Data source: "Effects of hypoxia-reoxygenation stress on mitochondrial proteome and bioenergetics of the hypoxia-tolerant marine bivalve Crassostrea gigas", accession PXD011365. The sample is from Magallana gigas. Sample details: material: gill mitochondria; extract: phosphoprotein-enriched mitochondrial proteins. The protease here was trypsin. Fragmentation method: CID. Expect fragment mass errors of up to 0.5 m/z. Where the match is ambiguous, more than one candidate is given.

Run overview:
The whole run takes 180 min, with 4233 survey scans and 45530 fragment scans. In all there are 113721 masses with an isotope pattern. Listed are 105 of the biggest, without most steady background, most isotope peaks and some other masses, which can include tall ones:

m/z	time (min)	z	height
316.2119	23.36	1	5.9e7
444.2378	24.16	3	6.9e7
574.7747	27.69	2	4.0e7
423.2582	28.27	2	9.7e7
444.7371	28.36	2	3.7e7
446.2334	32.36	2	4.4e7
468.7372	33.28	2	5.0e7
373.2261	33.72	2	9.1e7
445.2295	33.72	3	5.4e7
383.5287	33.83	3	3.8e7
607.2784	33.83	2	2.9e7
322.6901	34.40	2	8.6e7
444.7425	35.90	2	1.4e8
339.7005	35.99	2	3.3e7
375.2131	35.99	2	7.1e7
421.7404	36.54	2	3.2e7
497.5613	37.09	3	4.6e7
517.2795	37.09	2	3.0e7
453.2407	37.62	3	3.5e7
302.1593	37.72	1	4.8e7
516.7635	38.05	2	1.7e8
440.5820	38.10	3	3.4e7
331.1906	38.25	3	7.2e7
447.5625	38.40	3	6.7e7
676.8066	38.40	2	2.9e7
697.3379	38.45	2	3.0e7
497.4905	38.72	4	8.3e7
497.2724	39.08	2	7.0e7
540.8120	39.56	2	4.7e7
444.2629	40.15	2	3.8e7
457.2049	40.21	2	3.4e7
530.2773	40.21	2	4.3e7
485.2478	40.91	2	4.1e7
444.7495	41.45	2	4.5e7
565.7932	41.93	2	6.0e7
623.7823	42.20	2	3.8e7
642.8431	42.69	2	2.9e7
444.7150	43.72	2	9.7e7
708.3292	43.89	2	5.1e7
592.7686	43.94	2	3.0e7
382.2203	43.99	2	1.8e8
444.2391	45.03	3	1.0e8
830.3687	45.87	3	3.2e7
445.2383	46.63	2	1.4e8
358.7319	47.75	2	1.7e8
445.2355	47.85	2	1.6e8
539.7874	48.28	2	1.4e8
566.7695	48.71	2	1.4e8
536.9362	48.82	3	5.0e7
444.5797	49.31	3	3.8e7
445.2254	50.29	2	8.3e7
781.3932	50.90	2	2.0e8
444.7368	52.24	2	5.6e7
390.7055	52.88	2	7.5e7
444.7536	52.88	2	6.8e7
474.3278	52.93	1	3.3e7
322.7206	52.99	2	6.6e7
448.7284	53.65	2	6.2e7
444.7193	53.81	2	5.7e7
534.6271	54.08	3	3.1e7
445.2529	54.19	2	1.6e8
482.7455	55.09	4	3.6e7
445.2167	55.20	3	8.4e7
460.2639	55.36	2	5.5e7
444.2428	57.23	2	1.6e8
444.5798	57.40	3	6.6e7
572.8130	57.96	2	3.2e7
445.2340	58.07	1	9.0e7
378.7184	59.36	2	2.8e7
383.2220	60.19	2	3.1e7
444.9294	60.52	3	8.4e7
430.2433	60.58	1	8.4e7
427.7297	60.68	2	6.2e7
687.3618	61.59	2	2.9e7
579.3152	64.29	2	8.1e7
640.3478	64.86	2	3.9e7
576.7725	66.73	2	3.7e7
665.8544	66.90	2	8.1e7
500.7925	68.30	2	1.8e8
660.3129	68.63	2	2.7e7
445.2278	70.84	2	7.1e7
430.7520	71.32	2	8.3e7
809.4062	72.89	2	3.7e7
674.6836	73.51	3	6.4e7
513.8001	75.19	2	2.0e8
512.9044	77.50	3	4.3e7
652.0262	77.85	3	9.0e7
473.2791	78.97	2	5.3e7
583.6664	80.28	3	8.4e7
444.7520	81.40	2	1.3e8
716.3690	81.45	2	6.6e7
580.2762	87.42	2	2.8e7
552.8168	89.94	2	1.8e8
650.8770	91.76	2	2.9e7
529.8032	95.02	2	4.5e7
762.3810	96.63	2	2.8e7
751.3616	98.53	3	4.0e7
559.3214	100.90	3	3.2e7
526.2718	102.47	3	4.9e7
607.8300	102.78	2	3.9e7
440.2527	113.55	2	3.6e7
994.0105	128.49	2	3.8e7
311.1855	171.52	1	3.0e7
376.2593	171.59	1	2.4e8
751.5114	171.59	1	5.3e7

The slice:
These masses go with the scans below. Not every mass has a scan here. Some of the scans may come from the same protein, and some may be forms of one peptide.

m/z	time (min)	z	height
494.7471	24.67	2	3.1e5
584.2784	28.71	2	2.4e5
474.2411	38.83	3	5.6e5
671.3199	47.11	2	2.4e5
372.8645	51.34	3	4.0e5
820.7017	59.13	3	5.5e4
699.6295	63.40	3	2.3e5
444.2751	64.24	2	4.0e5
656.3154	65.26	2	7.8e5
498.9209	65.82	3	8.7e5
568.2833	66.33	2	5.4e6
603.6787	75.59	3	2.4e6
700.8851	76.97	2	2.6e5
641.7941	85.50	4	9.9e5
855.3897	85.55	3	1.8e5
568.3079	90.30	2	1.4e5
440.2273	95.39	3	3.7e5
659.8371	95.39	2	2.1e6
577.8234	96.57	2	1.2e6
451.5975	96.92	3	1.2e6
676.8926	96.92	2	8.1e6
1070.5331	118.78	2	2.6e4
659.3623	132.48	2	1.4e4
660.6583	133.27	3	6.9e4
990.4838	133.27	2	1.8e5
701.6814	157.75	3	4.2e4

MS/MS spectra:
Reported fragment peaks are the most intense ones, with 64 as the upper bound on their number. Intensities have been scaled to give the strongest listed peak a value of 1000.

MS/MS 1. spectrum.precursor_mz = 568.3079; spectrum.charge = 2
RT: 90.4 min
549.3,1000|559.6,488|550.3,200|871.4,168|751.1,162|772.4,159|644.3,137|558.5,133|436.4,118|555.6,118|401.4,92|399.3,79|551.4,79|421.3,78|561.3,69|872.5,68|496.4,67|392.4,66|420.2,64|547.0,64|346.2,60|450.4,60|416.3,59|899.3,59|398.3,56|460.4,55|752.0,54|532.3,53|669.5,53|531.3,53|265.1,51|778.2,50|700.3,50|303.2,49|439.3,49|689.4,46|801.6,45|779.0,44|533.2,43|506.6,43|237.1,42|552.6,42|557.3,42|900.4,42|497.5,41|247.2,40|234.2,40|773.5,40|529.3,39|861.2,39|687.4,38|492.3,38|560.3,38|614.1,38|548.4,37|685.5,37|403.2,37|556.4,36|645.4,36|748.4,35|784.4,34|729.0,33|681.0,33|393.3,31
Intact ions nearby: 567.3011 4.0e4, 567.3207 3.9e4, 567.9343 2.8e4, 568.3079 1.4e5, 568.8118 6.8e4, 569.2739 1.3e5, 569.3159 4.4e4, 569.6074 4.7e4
Marked peaks:
  303.2 y_2 +QR
  416.3 y_3 +I
  529.3 y_4 +L
  644.3 y_5 +D
  772.4 y_6 +Q
  871.4 y_7 +V
  436.4 y_7^2+
  265.1 b_2 +YT
  492.3 b_4 +VQ
  247.2 b_2-18
  346.2 b_3-18
  237.1 a_2
  559.6 parent-18^2+
  645.4 y_5 isotope
  773.5 y_6 isotope
  872.5 y_7 isotope
Leading candidate: YTVQDLIQR
Confidence: 99%
From: ABC transporter domain-containing protein (A0A8W8MYZ0, Magallana gigas)

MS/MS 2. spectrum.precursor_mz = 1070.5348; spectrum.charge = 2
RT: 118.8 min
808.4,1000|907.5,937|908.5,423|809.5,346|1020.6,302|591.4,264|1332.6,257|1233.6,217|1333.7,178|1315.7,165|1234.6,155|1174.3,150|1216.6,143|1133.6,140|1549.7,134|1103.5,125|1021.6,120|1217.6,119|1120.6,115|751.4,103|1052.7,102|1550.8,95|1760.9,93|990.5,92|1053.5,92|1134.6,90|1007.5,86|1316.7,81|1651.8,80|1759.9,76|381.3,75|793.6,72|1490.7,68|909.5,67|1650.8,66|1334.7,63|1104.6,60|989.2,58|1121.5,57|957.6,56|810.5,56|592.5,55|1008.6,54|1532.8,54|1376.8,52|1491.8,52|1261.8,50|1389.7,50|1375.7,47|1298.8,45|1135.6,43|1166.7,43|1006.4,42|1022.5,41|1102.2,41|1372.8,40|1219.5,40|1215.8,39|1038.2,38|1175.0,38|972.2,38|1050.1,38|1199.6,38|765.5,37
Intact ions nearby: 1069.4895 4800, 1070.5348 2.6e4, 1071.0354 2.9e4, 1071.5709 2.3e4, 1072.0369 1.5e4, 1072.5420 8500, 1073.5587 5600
Marked peaks:
  381.3 y_3 +SFK
  591.4 y_5 +PI
  751.4 y_6 +C[Carbamidomethyl]
  808.4 y_7 +G
  907.5 y_8 +V
  1020.6 y_9 +I
  1133.6 y_10 +L
  1261.8 y_11 +Q
  1375.7 y_12 +N
  1490.7 y_13 +D
  1650.8 y_14 +C[Carbamidomethyl]
  765.5 b_6
  1007.5 b_8 +NQ
  1120.6 b_9 +L
  1233.6 b_10 +I
  1332.6 b_11 +V
  1389.7 b_12 +G
  1549.7 b_13 +C[Carbamidomethyl]
  1759.9 b_15 +PI
  990.5 b_8-17
  1103.5 b_9-17
  1216.6 b_10-17
  1315.7 b_11-17
  1372.8 b_12-17
  1532.8 b_13-17
  592.5 y_5 isotope
  809.5 y_7 isotope
  908.5 y_8 isotope
  1008.6 b_8 isotope
  1021.6 y_9 isotope
  1104.6 b_9-17 isotope
  1121.5 b_9 isotope
  1134.6 y_10 isotope
  1217.6 b_10-17 isotope
  1234.6 b_10 isotope
  1316.7 b_11-17 isotope
  1333.7 b_11 isotope
  1491.8 y_13 isotope
  1550.8 b_13 isotope
  1651.8 y_14 isotope
  1760.9 b_15 isotope
Leading candidate: LNVYC[Carbamidomethyl]DNQLIVGC[Carbamidomethyl]PISFK
Confidence: 99%
From: Calponin-homology (CH) domain-containing protein (A0A8W8IQJ7, Magallana gigas)

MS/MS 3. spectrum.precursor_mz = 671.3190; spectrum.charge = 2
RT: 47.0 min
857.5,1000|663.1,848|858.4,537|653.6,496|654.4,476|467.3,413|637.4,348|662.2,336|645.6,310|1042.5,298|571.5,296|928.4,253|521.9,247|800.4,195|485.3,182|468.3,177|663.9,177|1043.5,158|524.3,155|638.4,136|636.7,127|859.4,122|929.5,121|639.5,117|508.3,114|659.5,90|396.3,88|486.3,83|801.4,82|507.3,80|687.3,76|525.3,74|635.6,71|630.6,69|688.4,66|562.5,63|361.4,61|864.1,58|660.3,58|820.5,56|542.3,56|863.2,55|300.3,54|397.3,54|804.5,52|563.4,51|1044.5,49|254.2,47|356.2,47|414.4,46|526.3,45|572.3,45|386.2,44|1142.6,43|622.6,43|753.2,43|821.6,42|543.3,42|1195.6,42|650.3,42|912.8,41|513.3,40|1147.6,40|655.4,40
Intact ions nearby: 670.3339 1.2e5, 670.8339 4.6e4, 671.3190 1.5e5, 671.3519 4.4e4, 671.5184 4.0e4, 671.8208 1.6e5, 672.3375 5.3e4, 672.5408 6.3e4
Marked peaks: none made
Leading candidate: no peptide assigned

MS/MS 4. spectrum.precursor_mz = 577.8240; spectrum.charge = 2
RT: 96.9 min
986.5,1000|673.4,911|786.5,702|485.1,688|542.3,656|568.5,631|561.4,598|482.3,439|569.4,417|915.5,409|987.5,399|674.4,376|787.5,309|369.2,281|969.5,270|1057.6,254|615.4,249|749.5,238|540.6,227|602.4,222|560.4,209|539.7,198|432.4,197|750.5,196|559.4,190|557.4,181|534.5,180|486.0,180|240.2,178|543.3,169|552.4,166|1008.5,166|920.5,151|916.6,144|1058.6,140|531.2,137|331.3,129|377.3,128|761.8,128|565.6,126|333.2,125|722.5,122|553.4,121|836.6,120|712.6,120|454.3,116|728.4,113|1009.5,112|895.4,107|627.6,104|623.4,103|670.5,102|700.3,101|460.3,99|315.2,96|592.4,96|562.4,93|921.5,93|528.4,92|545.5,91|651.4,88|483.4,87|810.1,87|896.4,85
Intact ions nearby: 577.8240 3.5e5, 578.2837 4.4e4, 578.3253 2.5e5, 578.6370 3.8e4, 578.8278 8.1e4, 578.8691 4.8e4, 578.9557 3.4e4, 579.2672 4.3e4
Marked peaks:
  331.3 y_3 +AIK
  460.3 y_4 +E
  673.4 y_6 +VN
  786.5 y_7 +L
  915.5 y_8 +E
  986.5 y_9 +A
  1057.6 y_10 +A
  240.2 b_3 +PAA
  369.2 b_4 +E
  482.3 b_5 +L
  895.4 b_9
  1008.5 b_10 +I
  557.4 y_5-17
  969.5 y_9-17
  454.3 a_5
  568.5 parent-18^2+
  483.4 b_5 isotope
  674.4 y_6 isotope
  787.5 y_7 isotope
  916.6 y_8 isotope
  987.5 y_9 isotope
  1009.5 b_10 isotope
  1058.6 y_10 isotope
Leading candidate: PAAELVNEAIK
Confidence: 99%
From: Enoyl-CoA hydratase, mitochondrial (A0A8W8ICD2, Magallana gigas)

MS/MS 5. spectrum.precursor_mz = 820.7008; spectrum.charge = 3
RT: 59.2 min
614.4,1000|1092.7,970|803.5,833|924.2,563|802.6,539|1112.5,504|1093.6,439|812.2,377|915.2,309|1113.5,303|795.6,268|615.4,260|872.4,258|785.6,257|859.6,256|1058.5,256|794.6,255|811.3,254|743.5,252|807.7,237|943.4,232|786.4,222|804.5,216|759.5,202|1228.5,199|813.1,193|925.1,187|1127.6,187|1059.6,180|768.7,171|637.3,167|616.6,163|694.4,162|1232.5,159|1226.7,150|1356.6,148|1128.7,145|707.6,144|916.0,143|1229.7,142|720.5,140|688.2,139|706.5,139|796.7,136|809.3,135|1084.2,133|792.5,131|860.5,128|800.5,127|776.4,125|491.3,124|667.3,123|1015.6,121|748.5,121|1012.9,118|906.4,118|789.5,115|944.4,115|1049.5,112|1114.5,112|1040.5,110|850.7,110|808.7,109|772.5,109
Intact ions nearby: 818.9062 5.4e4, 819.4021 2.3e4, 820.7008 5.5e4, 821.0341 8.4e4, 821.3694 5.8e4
Marked peaks: none made
Leading candidate: unknown

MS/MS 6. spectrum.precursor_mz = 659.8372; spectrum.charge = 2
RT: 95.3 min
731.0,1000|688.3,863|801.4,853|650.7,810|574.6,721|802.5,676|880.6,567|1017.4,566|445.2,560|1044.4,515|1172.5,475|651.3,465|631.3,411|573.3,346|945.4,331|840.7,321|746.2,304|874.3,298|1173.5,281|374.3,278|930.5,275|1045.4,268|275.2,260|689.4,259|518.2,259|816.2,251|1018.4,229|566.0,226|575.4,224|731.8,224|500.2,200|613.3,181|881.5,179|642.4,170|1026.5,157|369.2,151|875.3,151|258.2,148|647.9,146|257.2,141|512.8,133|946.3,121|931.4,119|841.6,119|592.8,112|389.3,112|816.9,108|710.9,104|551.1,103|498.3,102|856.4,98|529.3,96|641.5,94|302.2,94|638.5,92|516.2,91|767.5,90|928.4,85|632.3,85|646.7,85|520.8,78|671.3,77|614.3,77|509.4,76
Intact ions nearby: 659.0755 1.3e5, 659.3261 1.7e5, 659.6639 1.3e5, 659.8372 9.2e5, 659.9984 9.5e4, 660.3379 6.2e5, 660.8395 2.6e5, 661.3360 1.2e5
Marked peaks:
  275.2 y_2 +QK
  374.3 y_3 +V
  445.2 y_4 +A
  573.3 y_5 +Q
  688.3 y_6 +D
  801.4 y_7 +L
  930.5 y_8 +E
  1017.4 y_9 +S
  509.4 y_9^2+
  574.6 y_10^2+ +M
  302.2 b_3 +GLM
  389.3 b_4 +S
  518.2 b_5 +E
  631.3 b_6 +L
  746.2 b_7 +D
  874.3 b_8 +Q
  945.4 b_9 +A
  1044.4 b_10 +V
  1172.5 b_11 +Q
  257.2 y_2-18
  671.3 y_6-17
  500.2 b_5-18
  613.3 b_6-18
  856.4 b_8-18
  928.4 b_9-17
  1026.5 b_10-18
  650.7 parent-18^2+
  614.3 b_6-18 isotope
  632.3 b_6 isotope
  689.4 y_6 isotope
  875.3 b_8 isotope
  931.4 y_8 isotope
  946.3 b_9 isotope
  1018.4 y_9 isotope
  1045.4 b_10 isotope
  1173.5 b_11 isotope
Leading candidate: GLMSELDQAVQK
Confidence: 99%
From: Enoyl-CoA hydratase, mitochondrial (A0A8W8ICD2, Magallana gigas)

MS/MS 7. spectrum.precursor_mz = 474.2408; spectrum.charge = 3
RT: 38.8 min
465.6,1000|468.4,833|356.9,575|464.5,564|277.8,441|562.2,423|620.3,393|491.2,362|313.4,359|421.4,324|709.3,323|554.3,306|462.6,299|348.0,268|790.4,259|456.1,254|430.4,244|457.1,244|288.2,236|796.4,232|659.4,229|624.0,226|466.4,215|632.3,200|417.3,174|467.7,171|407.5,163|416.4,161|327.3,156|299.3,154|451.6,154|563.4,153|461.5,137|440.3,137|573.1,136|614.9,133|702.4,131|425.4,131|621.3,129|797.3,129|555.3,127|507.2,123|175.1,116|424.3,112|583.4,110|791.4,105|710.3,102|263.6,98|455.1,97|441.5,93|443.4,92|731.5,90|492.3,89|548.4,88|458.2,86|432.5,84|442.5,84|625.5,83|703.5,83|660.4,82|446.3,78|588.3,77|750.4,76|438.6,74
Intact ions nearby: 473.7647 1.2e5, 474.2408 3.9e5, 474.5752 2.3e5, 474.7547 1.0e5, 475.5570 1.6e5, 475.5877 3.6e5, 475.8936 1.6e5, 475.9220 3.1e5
Marked peaks:
  175.1 y_1 +R
  491.2 y_4 +SND
  562.2 y_5 +A
  709.3 y_6 +F
  796.4 y_7 +S
  417.3 b_3 +RLF
  554.3 b_4 +H
  277.8 b_4^2+
  625.5 b_5 +A
  313.4 b_5^2+
  356.9 b_6^2+ +S
  430.4 b_7^2+ +F
  465.6 b_8^2+ +A
  421.4 b_7-18^2+
  624.0 b_11^2+ or y_11-18^2+
  468.4 parent-18^3+
  492.3 y_4 isotope
  555.3 b_4 isotope
  563.4 y_5 isotope
  710.3 y_6 isotope
  797.3 y_7 isotope
Leading candidate: RLFHASFASNDR
Confidence: 99%
From: Enoyl-CoA hydratase, mitochondrial (A0A8W8ICD2, Magallana gigas)

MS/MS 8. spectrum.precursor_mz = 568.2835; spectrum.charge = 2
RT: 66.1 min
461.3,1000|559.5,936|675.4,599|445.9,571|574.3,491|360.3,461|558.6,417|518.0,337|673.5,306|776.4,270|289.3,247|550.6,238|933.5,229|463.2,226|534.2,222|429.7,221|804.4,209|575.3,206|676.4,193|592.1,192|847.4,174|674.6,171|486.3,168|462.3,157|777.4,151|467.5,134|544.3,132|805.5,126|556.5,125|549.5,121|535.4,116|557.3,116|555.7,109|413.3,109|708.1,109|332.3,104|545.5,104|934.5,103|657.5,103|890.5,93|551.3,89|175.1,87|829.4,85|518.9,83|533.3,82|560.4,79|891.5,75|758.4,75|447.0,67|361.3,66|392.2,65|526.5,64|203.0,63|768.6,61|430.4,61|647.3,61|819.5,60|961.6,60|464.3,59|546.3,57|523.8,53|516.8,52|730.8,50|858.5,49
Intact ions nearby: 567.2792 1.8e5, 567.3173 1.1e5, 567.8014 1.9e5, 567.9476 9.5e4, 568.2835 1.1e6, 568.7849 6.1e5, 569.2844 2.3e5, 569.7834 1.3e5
Marked peaks:
  289.3 y_2 +NR
  360.3 y_3 +A
  461.3 y_4 +T
  574.3 y_5 +L
  673.5 y_6 +V
  804.4 y_7 +M
  933.5 y_8 +E
  467.5 y_8^2+
  203.0 b_2 +AM
  332.3 b_3 +E
  463.2 b_4 +M
  675.4 b_6 +VL
  776.4 b_7 +T
  847.4 b_8 +A
  961.6 b_9 +N
  523.8 y_9-18^2+
  544.3 b_5-18
  758.4 b_7-18
  829.4 b_8-18
  534.2 a_5
  647.3 a_6
  819.5 a_8
  175.1 a_2 or y_1
  559.5 parent-18^2+
  361.3 y_3 isotope
  462.3 y_4 isotope
  464.3 b_4 isotope
  575.3 y_5 isotope
  674.6 y_6 isotope
  676.4 b_6 isotope
  777.4 b_7 isotope
  805.5 y_7 isotope
  934.5 y_8 isotope
Leading candidate: AMEMVLTANR
Confidence: 99%
From: Enoyl-CoA hydratase, mitochondrial (A0A8W8ICD2, Magallana gigas)

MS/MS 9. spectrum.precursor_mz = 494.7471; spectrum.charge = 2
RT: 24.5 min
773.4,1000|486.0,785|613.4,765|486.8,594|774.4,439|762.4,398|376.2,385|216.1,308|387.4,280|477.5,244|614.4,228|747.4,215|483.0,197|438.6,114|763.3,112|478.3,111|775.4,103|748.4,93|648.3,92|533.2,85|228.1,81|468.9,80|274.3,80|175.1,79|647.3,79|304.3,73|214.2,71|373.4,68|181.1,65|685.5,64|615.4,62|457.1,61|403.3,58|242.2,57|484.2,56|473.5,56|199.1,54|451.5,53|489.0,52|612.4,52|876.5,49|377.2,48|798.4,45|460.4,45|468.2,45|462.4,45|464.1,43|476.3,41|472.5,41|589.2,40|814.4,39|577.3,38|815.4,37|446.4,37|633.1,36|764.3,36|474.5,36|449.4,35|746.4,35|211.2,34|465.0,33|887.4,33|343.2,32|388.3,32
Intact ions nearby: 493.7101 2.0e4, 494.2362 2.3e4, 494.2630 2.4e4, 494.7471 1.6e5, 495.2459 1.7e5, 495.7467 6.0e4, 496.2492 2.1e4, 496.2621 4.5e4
Marked peaks:
  175.1 y_1 +R
  304.3 y_2 +E
  403.3 y_3 +V
  613.4 y_5 +PI
  773.4 y_6 +C[Carbamidomethyl]
  387.4 y_6^2+
  216.1 b_2 +SQ
  376.2 b_3 +C[Carbamidomethyl]
  685.5 b_6 +PIV
  814.4 b_7 +E
  199.1 b_2-17
  486.0 parent-18^2+
  377.2 b_3 isotope
  614.4 y_5 isotope
  774.4 y_6 isotope
Leading candidate: SQC[Carbamidomethyl]PIVER
Confidence: 99%
From: Small ribosomal subunit protein uS7 domain-containing protein (A0A8W8KT73, Magallana gigas)

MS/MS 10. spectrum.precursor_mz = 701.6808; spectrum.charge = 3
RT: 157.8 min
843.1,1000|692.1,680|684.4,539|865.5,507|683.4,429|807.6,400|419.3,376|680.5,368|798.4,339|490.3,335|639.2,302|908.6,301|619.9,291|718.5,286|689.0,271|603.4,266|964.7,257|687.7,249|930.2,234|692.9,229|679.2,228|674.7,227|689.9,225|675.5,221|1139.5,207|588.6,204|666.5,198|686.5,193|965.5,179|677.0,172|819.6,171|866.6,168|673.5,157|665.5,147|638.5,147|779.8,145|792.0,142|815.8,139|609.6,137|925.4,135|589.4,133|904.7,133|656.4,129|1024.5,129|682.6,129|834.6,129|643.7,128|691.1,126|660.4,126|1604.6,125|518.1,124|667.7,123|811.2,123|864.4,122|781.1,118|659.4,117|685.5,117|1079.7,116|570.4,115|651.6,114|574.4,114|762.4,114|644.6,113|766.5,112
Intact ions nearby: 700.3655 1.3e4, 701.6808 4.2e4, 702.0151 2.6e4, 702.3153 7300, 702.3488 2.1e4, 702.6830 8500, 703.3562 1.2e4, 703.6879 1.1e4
Marked peaks:
  419.3 y_3 +MIR
  490.3 y_4 +A
  603.4 y_5 +L
  718.5 y_6 +D
  865.5 y_7 +F
  964.7 y_8 +V
  1079.7 y_9 +D
  930.2 y_16^2+
  762.4 b_7
  925.4 b_8 +Y
  1024.5 b_9 +V
  1139.5 b_10 +D
  570.4 b_10^2+
  619.9 b_11^2+ +V
  807.6 b_14^2+ +FDL
  843.1 b_15^2+ +A
  908.6 b_16^2+ +M
  684.4 b_12-18^2+
  798.4 b_14-18^2+
  866.6 y_7 isotope
Leading candidate: MIEGSPFYVDVFDLAMIR
Confidence: 99%
From: Calponin-homology (CH) domain-containing protein (A0A8W8IQJ7, Magallana gigas)

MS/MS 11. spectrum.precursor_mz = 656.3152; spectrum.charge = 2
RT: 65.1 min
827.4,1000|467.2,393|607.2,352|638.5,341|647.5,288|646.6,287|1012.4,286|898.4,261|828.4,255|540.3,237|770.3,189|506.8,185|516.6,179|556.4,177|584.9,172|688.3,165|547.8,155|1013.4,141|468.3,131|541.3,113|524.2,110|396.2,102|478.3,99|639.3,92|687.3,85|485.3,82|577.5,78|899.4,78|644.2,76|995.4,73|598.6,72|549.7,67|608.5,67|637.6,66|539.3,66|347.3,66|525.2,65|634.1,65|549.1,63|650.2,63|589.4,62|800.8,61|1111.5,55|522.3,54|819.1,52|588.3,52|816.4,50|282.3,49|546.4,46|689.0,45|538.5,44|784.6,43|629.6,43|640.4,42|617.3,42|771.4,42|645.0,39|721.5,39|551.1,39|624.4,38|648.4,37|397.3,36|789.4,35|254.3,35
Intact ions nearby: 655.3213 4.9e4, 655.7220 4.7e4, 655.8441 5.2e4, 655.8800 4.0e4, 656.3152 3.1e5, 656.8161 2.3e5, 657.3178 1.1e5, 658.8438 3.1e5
Marked peaks:
  347.3 y_3 +SLK
  478.3 y_4 +M
  607.2 y_5 +E
  770.3 y_6 +Y
  827.4 y_7 +G
  898.4 y_8 +A
  1012.4 y_9 +N
  506.8 y_9^2+
  1111.5 y_10 +V
  556.4 y_10^2+
  485.3 b_5
  995.4 y_9-17
  282.3 b_3-18
  396.2 b_4-18
  467.2 b_5-18
  524.2 b_6-18
  687.3 b_7-18
  688.3 b_7-17
  816.4 b_8-18
  647.5 parent-18^2+
  468.3 b_5-18 isotope
  771.4 y_6 isotope
  828.4 y_7 isotope
  899.4 y_8 isotope
  1013.4 y_9 isotope
Leading candidate: EAVNAGYEMSLK
Confidence: 99%
From: Enoyl-CoA hydratase, mitochondrial (A0A8W8ICD2, Magallana gigas)

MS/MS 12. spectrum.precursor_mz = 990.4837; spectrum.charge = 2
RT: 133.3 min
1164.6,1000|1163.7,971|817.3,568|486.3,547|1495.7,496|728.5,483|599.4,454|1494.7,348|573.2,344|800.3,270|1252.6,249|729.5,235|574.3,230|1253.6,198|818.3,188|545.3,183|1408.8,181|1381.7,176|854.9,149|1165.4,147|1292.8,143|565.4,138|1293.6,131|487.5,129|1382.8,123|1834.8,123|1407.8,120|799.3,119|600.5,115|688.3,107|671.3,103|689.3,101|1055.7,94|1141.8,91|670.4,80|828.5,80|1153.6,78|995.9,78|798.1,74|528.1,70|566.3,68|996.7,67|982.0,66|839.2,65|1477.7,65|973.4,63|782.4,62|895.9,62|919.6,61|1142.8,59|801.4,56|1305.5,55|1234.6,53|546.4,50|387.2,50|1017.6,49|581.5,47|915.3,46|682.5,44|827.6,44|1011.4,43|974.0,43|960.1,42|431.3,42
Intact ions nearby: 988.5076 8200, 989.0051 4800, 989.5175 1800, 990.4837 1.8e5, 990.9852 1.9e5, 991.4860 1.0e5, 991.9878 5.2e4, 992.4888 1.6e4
Marked peaks:
  486.3 y_4
  599.4 y_5 +L
  728.5 y_6 +E
  827.6 y_7 +V
  1163.7 y_11
  1292.8 y_12 +E
  1407.8 y_13 +D
  854.9 y_15^2+ +NW
  387.2 b_3 +[Acetyl]-TEN
  573.2 b_4 +W
  688.3 b_5 +D
  817.3 b_6 +E
  1153.6 b_10
  1252.6 b_11 +V
  1381.7 b_12 +E
  1494.7 b_13 +L
  581.5 y_5-18
  670.4 b_5-18
  671.3 b_5-17
  799.3 b_6-18
  800.3 b_6-17
  1234.6 b_11-18
  1477.7 b_13-17
  545.3 a_4
  487.5 y_4 isotope
  600.5 y_5 isotope
  729.5 y_6 isotope
  801.4 b_6-17 isotope
  818.3 b_6 isotope
  1253.6 b_11 isotope
  1293.6 y_12 isotope
  1382.8 b_12 isotope
Leading candidate: [Acetyl]-TENWDEPAPAVELPEIK
Confidence: 99%
From: Small ribosomal subunit protein uS7 domain-containing protein (A0A8W8KT73, Magallana gigas)

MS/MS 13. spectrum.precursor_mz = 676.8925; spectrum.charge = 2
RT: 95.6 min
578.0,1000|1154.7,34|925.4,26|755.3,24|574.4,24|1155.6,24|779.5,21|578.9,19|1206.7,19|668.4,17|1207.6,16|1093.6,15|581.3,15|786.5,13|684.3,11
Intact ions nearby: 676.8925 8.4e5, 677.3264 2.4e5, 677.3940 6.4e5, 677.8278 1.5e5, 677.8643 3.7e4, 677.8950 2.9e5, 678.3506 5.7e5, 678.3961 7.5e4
Marked peaks:
  574.4 y_5
  1154.7 y_11
  578.0 y_11^2+
  779.5 b_8
  1206.7 b_12
  1155.6 y_11 isotope
  1207.6 b_12 isotope
Leading candidate: VVPAAELVNEAIK
Confidence: 90%
From: Enoyl-CoA hydratase, mitochondrial (A0A8W8ICD2, Magallana gigas)

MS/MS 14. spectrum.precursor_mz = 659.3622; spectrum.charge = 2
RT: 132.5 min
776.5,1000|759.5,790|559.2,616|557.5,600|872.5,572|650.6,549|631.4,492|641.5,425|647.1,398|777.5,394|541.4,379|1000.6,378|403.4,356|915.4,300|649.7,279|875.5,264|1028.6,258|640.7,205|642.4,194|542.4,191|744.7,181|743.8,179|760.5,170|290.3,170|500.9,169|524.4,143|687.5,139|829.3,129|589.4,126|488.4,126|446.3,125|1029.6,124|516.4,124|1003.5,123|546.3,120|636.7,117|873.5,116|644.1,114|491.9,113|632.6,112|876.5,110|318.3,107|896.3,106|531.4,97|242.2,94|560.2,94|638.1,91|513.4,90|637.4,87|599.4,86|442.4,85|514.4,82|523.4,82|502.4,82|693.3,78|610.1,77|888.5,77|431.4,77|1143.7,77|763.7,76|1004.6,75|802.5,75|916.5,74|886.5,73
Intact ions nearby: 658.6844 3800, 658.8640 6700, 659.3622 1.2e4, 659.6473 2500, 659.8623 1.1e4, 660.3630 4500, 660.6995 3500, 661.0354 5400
Marked peaks:
  403.4 y_3 +LDR
  516.4 y_4 +I
  631.4 y_5 +D
  759.5 y_6 +Q
  872.5 y_7 +L
  1000.6 y_8 +Q
  500.9 y_8^2+
  557.5 y_9^2+ +I
  318.3 b_3 +GFI
  446.3 b_4 +Q
  559.2 b_5 +L
  687.5 b_6 +Q
  802.5 b_7 +D
  915.4 b_8 +I
  1028.6 b_9 +L
  1143.7 b_10 +D
  541.4 b_5-18
  290.3 y_2 or a_3
  650.6 parent-18^2+
  560.2 b_5 isotope
  632.6 y_5 isotope
  760.5 y_6 isotope
  873.5 y_7 isotope
  916.5 b_8 isotope
  1029.6 b_9 isotope
Leading candidate: GFIQLQDILDR
Confidence: 99%
From: ABC transporter domain-containing protein (A0A8W8MYZ0, Magallana gigas)

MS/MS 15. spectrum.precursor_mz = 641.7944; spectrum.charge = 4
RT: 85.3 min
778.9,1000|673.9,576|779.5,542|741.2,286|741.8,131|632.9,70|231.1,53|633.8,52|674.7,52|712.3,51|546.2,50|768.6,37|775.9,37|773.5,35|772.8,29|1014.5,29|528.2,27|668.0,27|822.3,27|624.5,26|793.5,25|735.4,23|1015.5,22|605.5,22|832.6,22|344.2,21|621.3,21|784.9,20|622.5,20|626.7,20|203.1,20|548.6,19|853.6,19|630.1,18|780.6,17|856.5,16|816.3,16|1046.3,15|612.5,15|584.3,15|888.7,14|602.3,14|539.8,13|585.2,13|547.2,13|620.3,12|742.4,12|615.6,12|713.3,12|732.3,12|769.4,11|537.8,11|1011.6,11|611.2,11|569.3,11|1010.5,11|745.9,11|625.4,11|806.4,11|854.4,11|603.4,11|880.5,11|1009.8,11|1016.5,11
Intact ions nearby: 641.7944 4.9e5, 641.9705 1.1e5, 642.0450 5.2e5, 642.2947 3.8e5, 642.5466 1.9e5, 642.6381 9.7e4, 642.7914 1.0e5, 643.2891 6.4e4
Marked peaks:
  621.3 y_5
  784.9 y_13^2+
  778.9 y_20^3+
  231.1 b_2 +TE
  344.2 b_3 +I
  546.2 b_5 +SD
  775.9 y_13-18^2+
  528.2 b_5-18
  741.2 y_19^3+ or y_12^2+
  547.2 b_5 isotope
Leading candidate: TEISDPSEHSFDHEGQFYTIPK
Confidence: 99%
From: Small ribosomal subunit protein mS29 (A0A8W8I0Q6, Magallana gigas)

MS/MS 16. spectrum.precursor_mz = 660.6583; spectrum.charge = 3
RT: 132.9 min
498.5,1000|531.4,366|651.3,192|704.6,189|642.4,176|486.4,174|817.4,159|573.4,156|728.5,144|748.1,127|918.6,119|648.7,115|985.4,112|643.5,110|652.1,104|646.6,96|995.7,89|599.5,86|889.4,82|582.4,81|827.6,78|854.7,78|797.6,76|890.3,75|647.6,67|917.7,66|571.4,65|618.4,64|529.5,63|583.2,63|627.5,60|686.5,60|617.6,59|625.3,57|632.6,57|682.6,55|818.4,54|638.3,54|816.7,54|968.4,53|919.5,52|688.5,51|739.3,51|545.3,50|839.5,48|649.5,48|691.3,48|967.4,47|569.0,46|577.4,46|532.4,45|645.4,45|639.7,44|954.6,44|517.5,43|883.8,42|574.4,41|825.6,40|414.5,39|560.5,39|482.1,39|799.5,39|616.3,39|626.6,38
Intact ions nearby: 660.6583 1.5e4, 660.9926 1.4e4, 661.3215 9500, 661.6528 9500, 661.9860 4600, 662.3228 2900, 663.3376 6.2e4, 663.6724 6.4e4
Same neutral mass as scan 12, in a different charge state and at about the same time. Recurring here: scan 12's b_6, y_4, y_5, y_6 and y_7.
Marked peaks:
  486.4 y_4
  599.5 y_5 +L
  728.5 y_6 +E
  827.6 y_7 +V
  995.7 y_9 +PA
  498.5 y_9^2+
  704.6 y_13^2+
  797.6 y_14^2+ +W
  817.4 b_6
  985.4 b_8 +PA
  748.1 b_13^2+
  573.4 b_4 or y_11-18^2+
  582.4 y_11^2+ or y_5-17
  818.4 b_6 isotope
Leading candidate: [Acetyl]-TENWDEPAPAVELPEIK
Confidence: 99%
From: Small ribosomal subunit protein uS7 domain-containing protein (A0A8W8KT73, Magallana gigas)

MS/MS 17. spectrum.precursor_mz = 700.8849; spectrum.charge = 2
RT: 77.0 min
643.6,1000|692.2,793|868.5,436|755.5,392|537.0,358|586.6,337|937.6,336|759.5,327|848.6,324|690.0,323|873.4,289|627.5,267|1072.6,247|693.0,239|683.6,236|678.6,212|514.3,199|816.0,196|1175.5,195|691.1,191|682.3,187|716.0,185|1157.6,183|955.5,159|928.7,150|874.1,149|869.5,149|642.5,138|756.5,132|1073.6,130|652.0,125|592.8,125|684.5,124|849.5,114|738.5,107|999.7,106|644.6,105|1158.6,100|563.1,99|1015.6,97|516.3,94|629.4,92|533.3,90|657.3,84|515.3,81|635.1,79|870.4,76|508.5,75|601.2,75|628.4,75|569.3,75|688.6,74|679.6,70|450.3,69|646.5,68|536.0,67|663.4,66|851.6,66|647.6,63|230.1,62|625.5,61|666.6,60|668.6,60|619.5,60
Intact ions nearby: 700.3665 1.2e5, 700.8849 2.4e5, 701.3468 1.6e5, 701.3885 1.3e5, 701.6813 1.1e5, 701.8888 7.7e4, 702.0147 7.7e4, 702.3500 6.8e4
Marked peaks:
  514.3 y_4
  627.5 y_5 +L
  755.5 y_6 +Q
  868.5 y_7 +I
  1015.6 y_8 +F
  508.5 y_8^2+
  1072.6 y_9 +G
  537.0 y_9^2+
  586.6 y_10^2+ +V
  643.6 y_11^2+ +N
  230.1 b_2 +N[Deamidated]N
  533.3 b_5 +VGF
  646.5 b_6 +I
  1157.6 b_10
  851.6 y_7-17
  516.3 b_5-17
  629.4 b_6-17
  692.2 parent-18^2+
  756.5 y_6 isotope
  869.5 y_7 isotope
  1073.6 y_9 isotope
  1158.6 b_10 isotope
Leading candidate: N[Deamidated]NVGFIQLNRPK
Confidence: 75%
Also possible: NN[Deamidated]VGFIQLNRPK (20%)
From: Enoyl-CoA hydratase, mitochondrial (A0A8W8ICD2, Magallana gigas)

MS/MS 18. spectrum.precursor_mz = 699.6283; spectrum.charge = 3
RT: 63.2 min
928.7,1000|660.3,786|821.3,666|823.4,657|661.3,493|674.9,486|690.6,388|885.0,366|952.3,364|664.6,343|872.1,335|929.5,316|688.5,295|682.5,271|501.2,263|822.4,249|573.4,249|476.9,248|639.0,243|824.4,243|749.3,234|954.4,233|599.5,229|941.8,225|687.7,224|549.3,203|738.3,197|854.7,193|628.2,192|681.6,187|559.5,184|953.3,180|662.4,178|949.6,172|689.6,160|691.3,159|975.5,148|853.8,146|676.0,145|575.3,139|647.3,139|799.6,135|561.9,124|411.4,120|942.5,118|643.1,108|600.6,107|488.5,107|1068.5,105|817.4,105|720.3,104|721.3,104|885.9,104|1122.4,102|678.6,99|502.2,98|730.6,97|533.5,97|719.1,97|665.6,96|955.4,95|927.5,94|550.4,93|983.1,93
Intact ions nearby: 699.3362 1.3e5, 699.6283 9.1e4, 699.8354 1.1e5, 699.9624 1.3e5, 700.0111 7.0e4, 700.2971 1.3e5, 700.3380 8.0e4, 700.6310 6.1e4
Marked peaks:
  501.2 y_4
  821.3 y_6 +C[Carbamidomethyl]C[Carbamidomethyl]
  952.3 y_7 +M
  533.5 y_8^2+ +L
  561.9 y_9^2+ +G
  674.9 y_11^2+ +PE
  885.0 y_14^2+ +PYC[Carbamidomethyl]
  749.3 b_6
  975.5 b_8 +PE
  488.5 b_8^2+
  573.4 b_10^2+ +GL
  639.0 b_11^2+ +M
  719.1 b_12^2+ +C[Carbamidomethyl]
  927.5 b_15^2+ +C[Carbamidomethyl]PC[Carbamidomethyl]
  502.2 y_4 isotope
  822.4 y_6 isotope
  953.3 y_7 isotope
Leading candidate: AEKPYC[Carbamidomethyl]PEGLMC[Carbamidomethyl]C[Carbamidomethyl]PC[Carbamidomethyl]PK
Confidence: 99%
From: Uncharacterized protein (A0A8W8KNG1, Magallana gigas)

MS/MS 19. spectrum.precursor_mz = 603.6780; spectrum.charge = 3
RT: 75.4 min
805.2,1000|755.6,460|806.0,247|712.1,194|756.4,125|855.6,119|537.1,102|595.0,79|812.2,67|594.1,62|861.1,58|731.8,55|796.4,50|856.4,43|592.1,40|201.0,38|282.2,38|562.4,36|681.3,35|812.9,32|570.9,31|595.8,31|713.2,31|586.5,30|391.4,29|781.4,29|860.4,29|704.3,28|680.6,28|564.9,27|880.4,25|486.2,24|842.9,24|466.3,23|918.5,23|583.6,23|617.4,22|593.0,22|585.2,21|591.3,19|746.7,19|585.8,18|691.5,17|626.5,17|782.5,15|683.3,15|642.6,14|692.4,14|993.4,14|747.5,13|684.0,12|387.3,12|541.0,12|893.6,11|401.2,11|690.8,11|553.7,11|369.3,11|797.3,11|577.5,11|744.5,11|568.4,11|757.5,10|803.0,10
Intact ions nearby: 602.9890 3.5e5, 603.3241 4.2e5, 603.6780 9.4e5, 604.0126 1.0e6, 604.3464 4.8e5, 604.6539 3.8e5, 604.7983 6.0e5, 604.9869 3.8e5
Marked peaks:
  781.4 y_7
  391.4 y_7^2+
  880.4 y_8 +V
  712.1 y_14^2+
  755.6 y_15^2+ +S
  805.2 y_16^2+ +V
  537.1 y_16^3+
  855.6 y_17^2+ +T
  282.2 b_3-18
  782.5 y_7 isotope
Leading candidate: VTVSGDGLSLVPVNRPAK
Confidence: 99%
From: Calponin-homology (CH) domain-containing protein (A0A8W8IQJ7, Magallana gigas)

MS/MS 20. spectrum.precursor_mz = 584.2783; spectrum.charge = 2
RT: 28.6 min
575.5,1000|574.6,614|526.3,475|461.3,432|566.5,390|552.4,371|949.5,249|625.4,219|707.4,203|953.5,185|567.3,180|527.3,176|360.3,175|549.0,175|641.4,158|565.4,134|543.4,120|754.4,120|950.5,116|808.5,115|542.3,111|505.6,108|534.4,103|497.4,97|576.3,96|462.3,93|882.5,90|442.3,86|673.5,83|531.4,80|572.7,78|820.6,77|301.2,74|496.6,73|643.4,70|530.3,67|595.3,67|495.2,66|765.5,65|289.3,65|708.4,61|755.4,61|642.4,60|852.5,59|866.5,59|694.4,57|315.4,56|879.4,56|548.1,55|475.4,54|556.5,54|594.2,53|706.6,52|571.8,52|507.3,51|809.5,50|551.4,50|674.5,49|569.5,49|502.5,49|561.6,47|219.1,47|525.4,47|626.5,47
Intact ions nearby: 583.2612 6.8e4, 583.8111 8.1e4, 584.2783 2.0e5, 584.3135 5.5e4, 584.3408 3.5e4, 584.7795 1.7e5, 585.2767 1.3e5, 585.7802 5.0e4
Relative to scan 8, this peptide measures about 31.99 Da heavier. The peaks in common include scan 8's y_2, y_3, y_4 and y_6. Shifted by that mass: scan 8's b_4 to 495.2, b_6 to 707.4, b_7 to 808.5, b_8 to 879.4.
Marked peaks:
  289.3 y_2 +NR
  360.3 y_3 +A
  461.3 y_4 +T
  673.5 y_6 +VL
  820.6 y_7 +M[Oxidation]
  949.5 y_8 +E
  475.4 y_8^2+
  549.0 y_9^2+ +M[Oxidation]
  219.1 b_2 +AM[Oxidation]
  495.2 b_4 +EM[Oxidation]
  594.2 b_5 +V
  707.4 b_6 +L
  808.5 b_7 +T
  879.4 b_8 +A
  556.5 y_5-18
  575.5 parent-18^2+
  462.3 y_4 isotope
  708.4 b_6 isotope
  809.5 b_7 isotope
  950.5 y_8 isotope
Leading candidate: AM[Oxidation]EM[Oxidation]VLTANR
Confidence: 99%
From: Enoyl-CoA hydratase, mitochondrial (A0A8W8ICD2, Magallana gigas)

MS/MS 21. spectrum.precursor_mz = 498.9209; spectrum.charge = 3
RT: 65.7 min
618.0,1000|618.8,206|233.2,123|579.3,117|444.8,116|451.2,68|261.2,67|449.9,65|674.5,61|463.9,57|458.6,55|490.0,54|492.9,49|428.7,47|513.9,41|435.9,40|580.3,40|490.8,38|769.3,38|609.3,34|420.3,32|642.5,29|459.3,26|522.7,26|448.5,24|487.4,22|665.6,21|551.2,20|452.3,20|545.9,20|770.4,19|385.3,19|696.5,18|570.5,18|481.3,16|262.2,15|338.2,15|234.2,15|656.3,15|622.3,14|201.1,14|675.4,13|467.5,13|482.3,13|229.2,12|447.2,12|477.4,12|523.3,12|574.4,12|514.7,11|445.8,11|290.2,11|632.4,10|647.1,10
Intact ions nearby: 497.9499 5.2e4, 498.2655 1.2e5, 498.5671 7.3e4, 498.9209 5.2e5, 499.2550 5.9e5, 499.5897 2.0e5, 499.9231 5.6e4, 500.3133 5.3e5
Marked peaks:
  451.2 y_3 +LYR
  579.3 y_4 +Q
  420.3 y_6^2+ +PY
  545.9 y_8^2+ +HN
  618.0 y_10^2+ +SG
  674.5 y_11^2+ +L
  261.2 b_2 +FL
  458.6 b_8^2+
  522.7 b_9^2+ +Q
  233.2 a_2
  452.3 y_3 isotope
  580.3 y_4 isotope
Leading candidate: FLSGHNPYQLYR
Confidence: 99%
From: Small ribosomal subunit protein mS29 (A0A8W8I0Q6, Magallana gigas)

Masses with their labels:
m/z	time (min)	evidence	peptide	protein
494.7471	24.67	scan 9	SQC[Carbamidomethyl]PIVER	Small ribosomal subunit protein uS7 domain-containing protein (A0A8W8KT73)
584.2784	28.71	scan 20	AM[Oxidation]EM[Oxidation]VLTANR	Enoyl-CoA hydratase, mitochondrial (A0A8W8ICD2)
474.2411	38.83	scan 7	RLFHASFASNDR	Enoyl-CoA hydratase, mitochondrial (A0A8W8ICD2)
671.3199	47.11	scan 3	no label	-
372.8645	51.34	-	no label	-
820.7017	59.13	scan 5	no label	-
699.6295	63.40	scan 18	AEKPYC[Carbamidomethyl]PEGLMC[Carbamidomethyl]C[Carbamidomethyl]PC[Carbamidomethyl]PK	Uncharacterized protein (A0A8W8KNG1)
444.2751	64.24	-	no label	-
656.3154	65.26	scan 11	EAVNAGYEMSLK	Enoyl-CoA hydratase, mitochondrial (A0A8W8ICD2)
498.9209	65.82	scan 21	FLSGHNPYQLYR	Small ribosomal subunit protein mS29 (A0A8W8I0Q6)
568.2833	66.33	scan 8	AMEMVLTANR	Enoyl-CoA hydratase, mitochondrial (A0A8W8ICD2)
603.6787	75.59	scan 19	VTVSGDGLSLVPVNRPAK	Calponin-homology (CH) domain-containing protein (A0A8W8IQJ7)
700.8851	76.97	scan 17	N[Deamidated]NVGFIQLNRPK (site uncertain)	Enoyl-CoA hydratase, mitochondrial (A0A8W8ICD2)
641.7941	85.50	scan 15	TEISDPSEHSFDHEGQFYTIPK	Small ribosomal subunit protein mS29 (A0A8W8I0Q6)
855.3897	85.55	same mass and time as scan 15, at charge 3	TEISDPSEHSFDHEGQFYTIPK	Small ribosomal subunit protein mS29 (A0A8W8I0Q6)
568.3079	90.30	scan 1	YTVQDLIQR	ABC transporter domain-containing protein (A0A8W8MYZ0)
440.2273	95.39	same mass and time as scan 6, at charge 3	GLMSELDQAVQK	Enoyl-CoA hydratase, mitochondrial (A0A8W8ICD2)
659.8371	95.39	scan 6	GLMSELDQAVQK	Enoyl-CoA hydratase, mitochondrial (A0A8W8ICD2)
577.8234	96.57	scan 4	PAAELVNEAIK	Enoyl-CoA hydratase, mitochondrial (A0A8W8ICD2)
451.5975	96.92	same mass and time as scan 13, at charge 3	VVPAAELVNEAIK	Enoyl-CoA hydratase, mitochondrial (A0A8W8ICD2)
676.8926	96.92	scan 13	VVPAAELVNEAIK	Enoyl-CoA hydratase, mitochondrial (A0A8W8ICD2)
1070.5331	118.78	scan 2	LNVYC[Carbamidomethyl]DNQLIVGC[Carbamidomethyl]PISFK	Calponin-homology (CH) domain-containing protein (A0A8W8IQJ7)
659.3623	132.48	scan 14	GFIQLQDILDR	ABC transporter domain-containing protein (A0A8W8MYZ0)
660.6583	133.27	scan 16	[Acetyl]-TENWDEPAPAVELPEIK	Small ribosomal subunit protein uS7 domain-containing protein (A0A8W8KT73)
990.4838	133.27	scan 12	[Acetyl]-TENWDEPAPAVELPEIK	Small ribosomal subunit protein uS7 domain-containing protein (A0A8W8KT73)
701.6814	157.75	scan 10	MIEGSPFYVDVFDLAMIR	Calponin-homology (CH) domain-containing protein (A0A8W8IQJ7)

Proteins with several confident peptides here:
- Scans 1 and 14: 2 peptides of ABC transporter domain-containing protein (A0A8W8MYZ0, Magallana gigas). These scans cover residues 4098-4108 and 5401-5409 of its 5669 residues.
- Scans 2, 10 and 19: 3 peptides of Calponin-homology (CH) domain-containing protein (A0A8W8IQJ7, Magallana gigas). These scans cover residues 419-436, 622-639 and 1432-1449 of its 1542 residues.
- Scans 4, 6, 7, 8, 11, 13, 17 and 20: 7 peptides of Enoyl-CoA hydratase, mitochondrial (A0A8W8ICD2, Magallana gigas). These scans cover residues 51-62, 70-81, 194-203, 218-230, 248-259 and 267-278 of its 296 residues.
- Scans 9, 12 and 16: 2 peptides of Small ribosomal subunit protein uS7 domain-containing protein (A0A8W8KT73, Magallana gigas). These scans cover residues 44-60 and 106-113 of its 246 residues.
- Scans 15 and 21: 2 peptides of Small ribosomal subunit protein mS29 (A0A8W8I0Q6, Magallana gigas). These scans cover residues 41-62 and 373-384 of its 389 residues.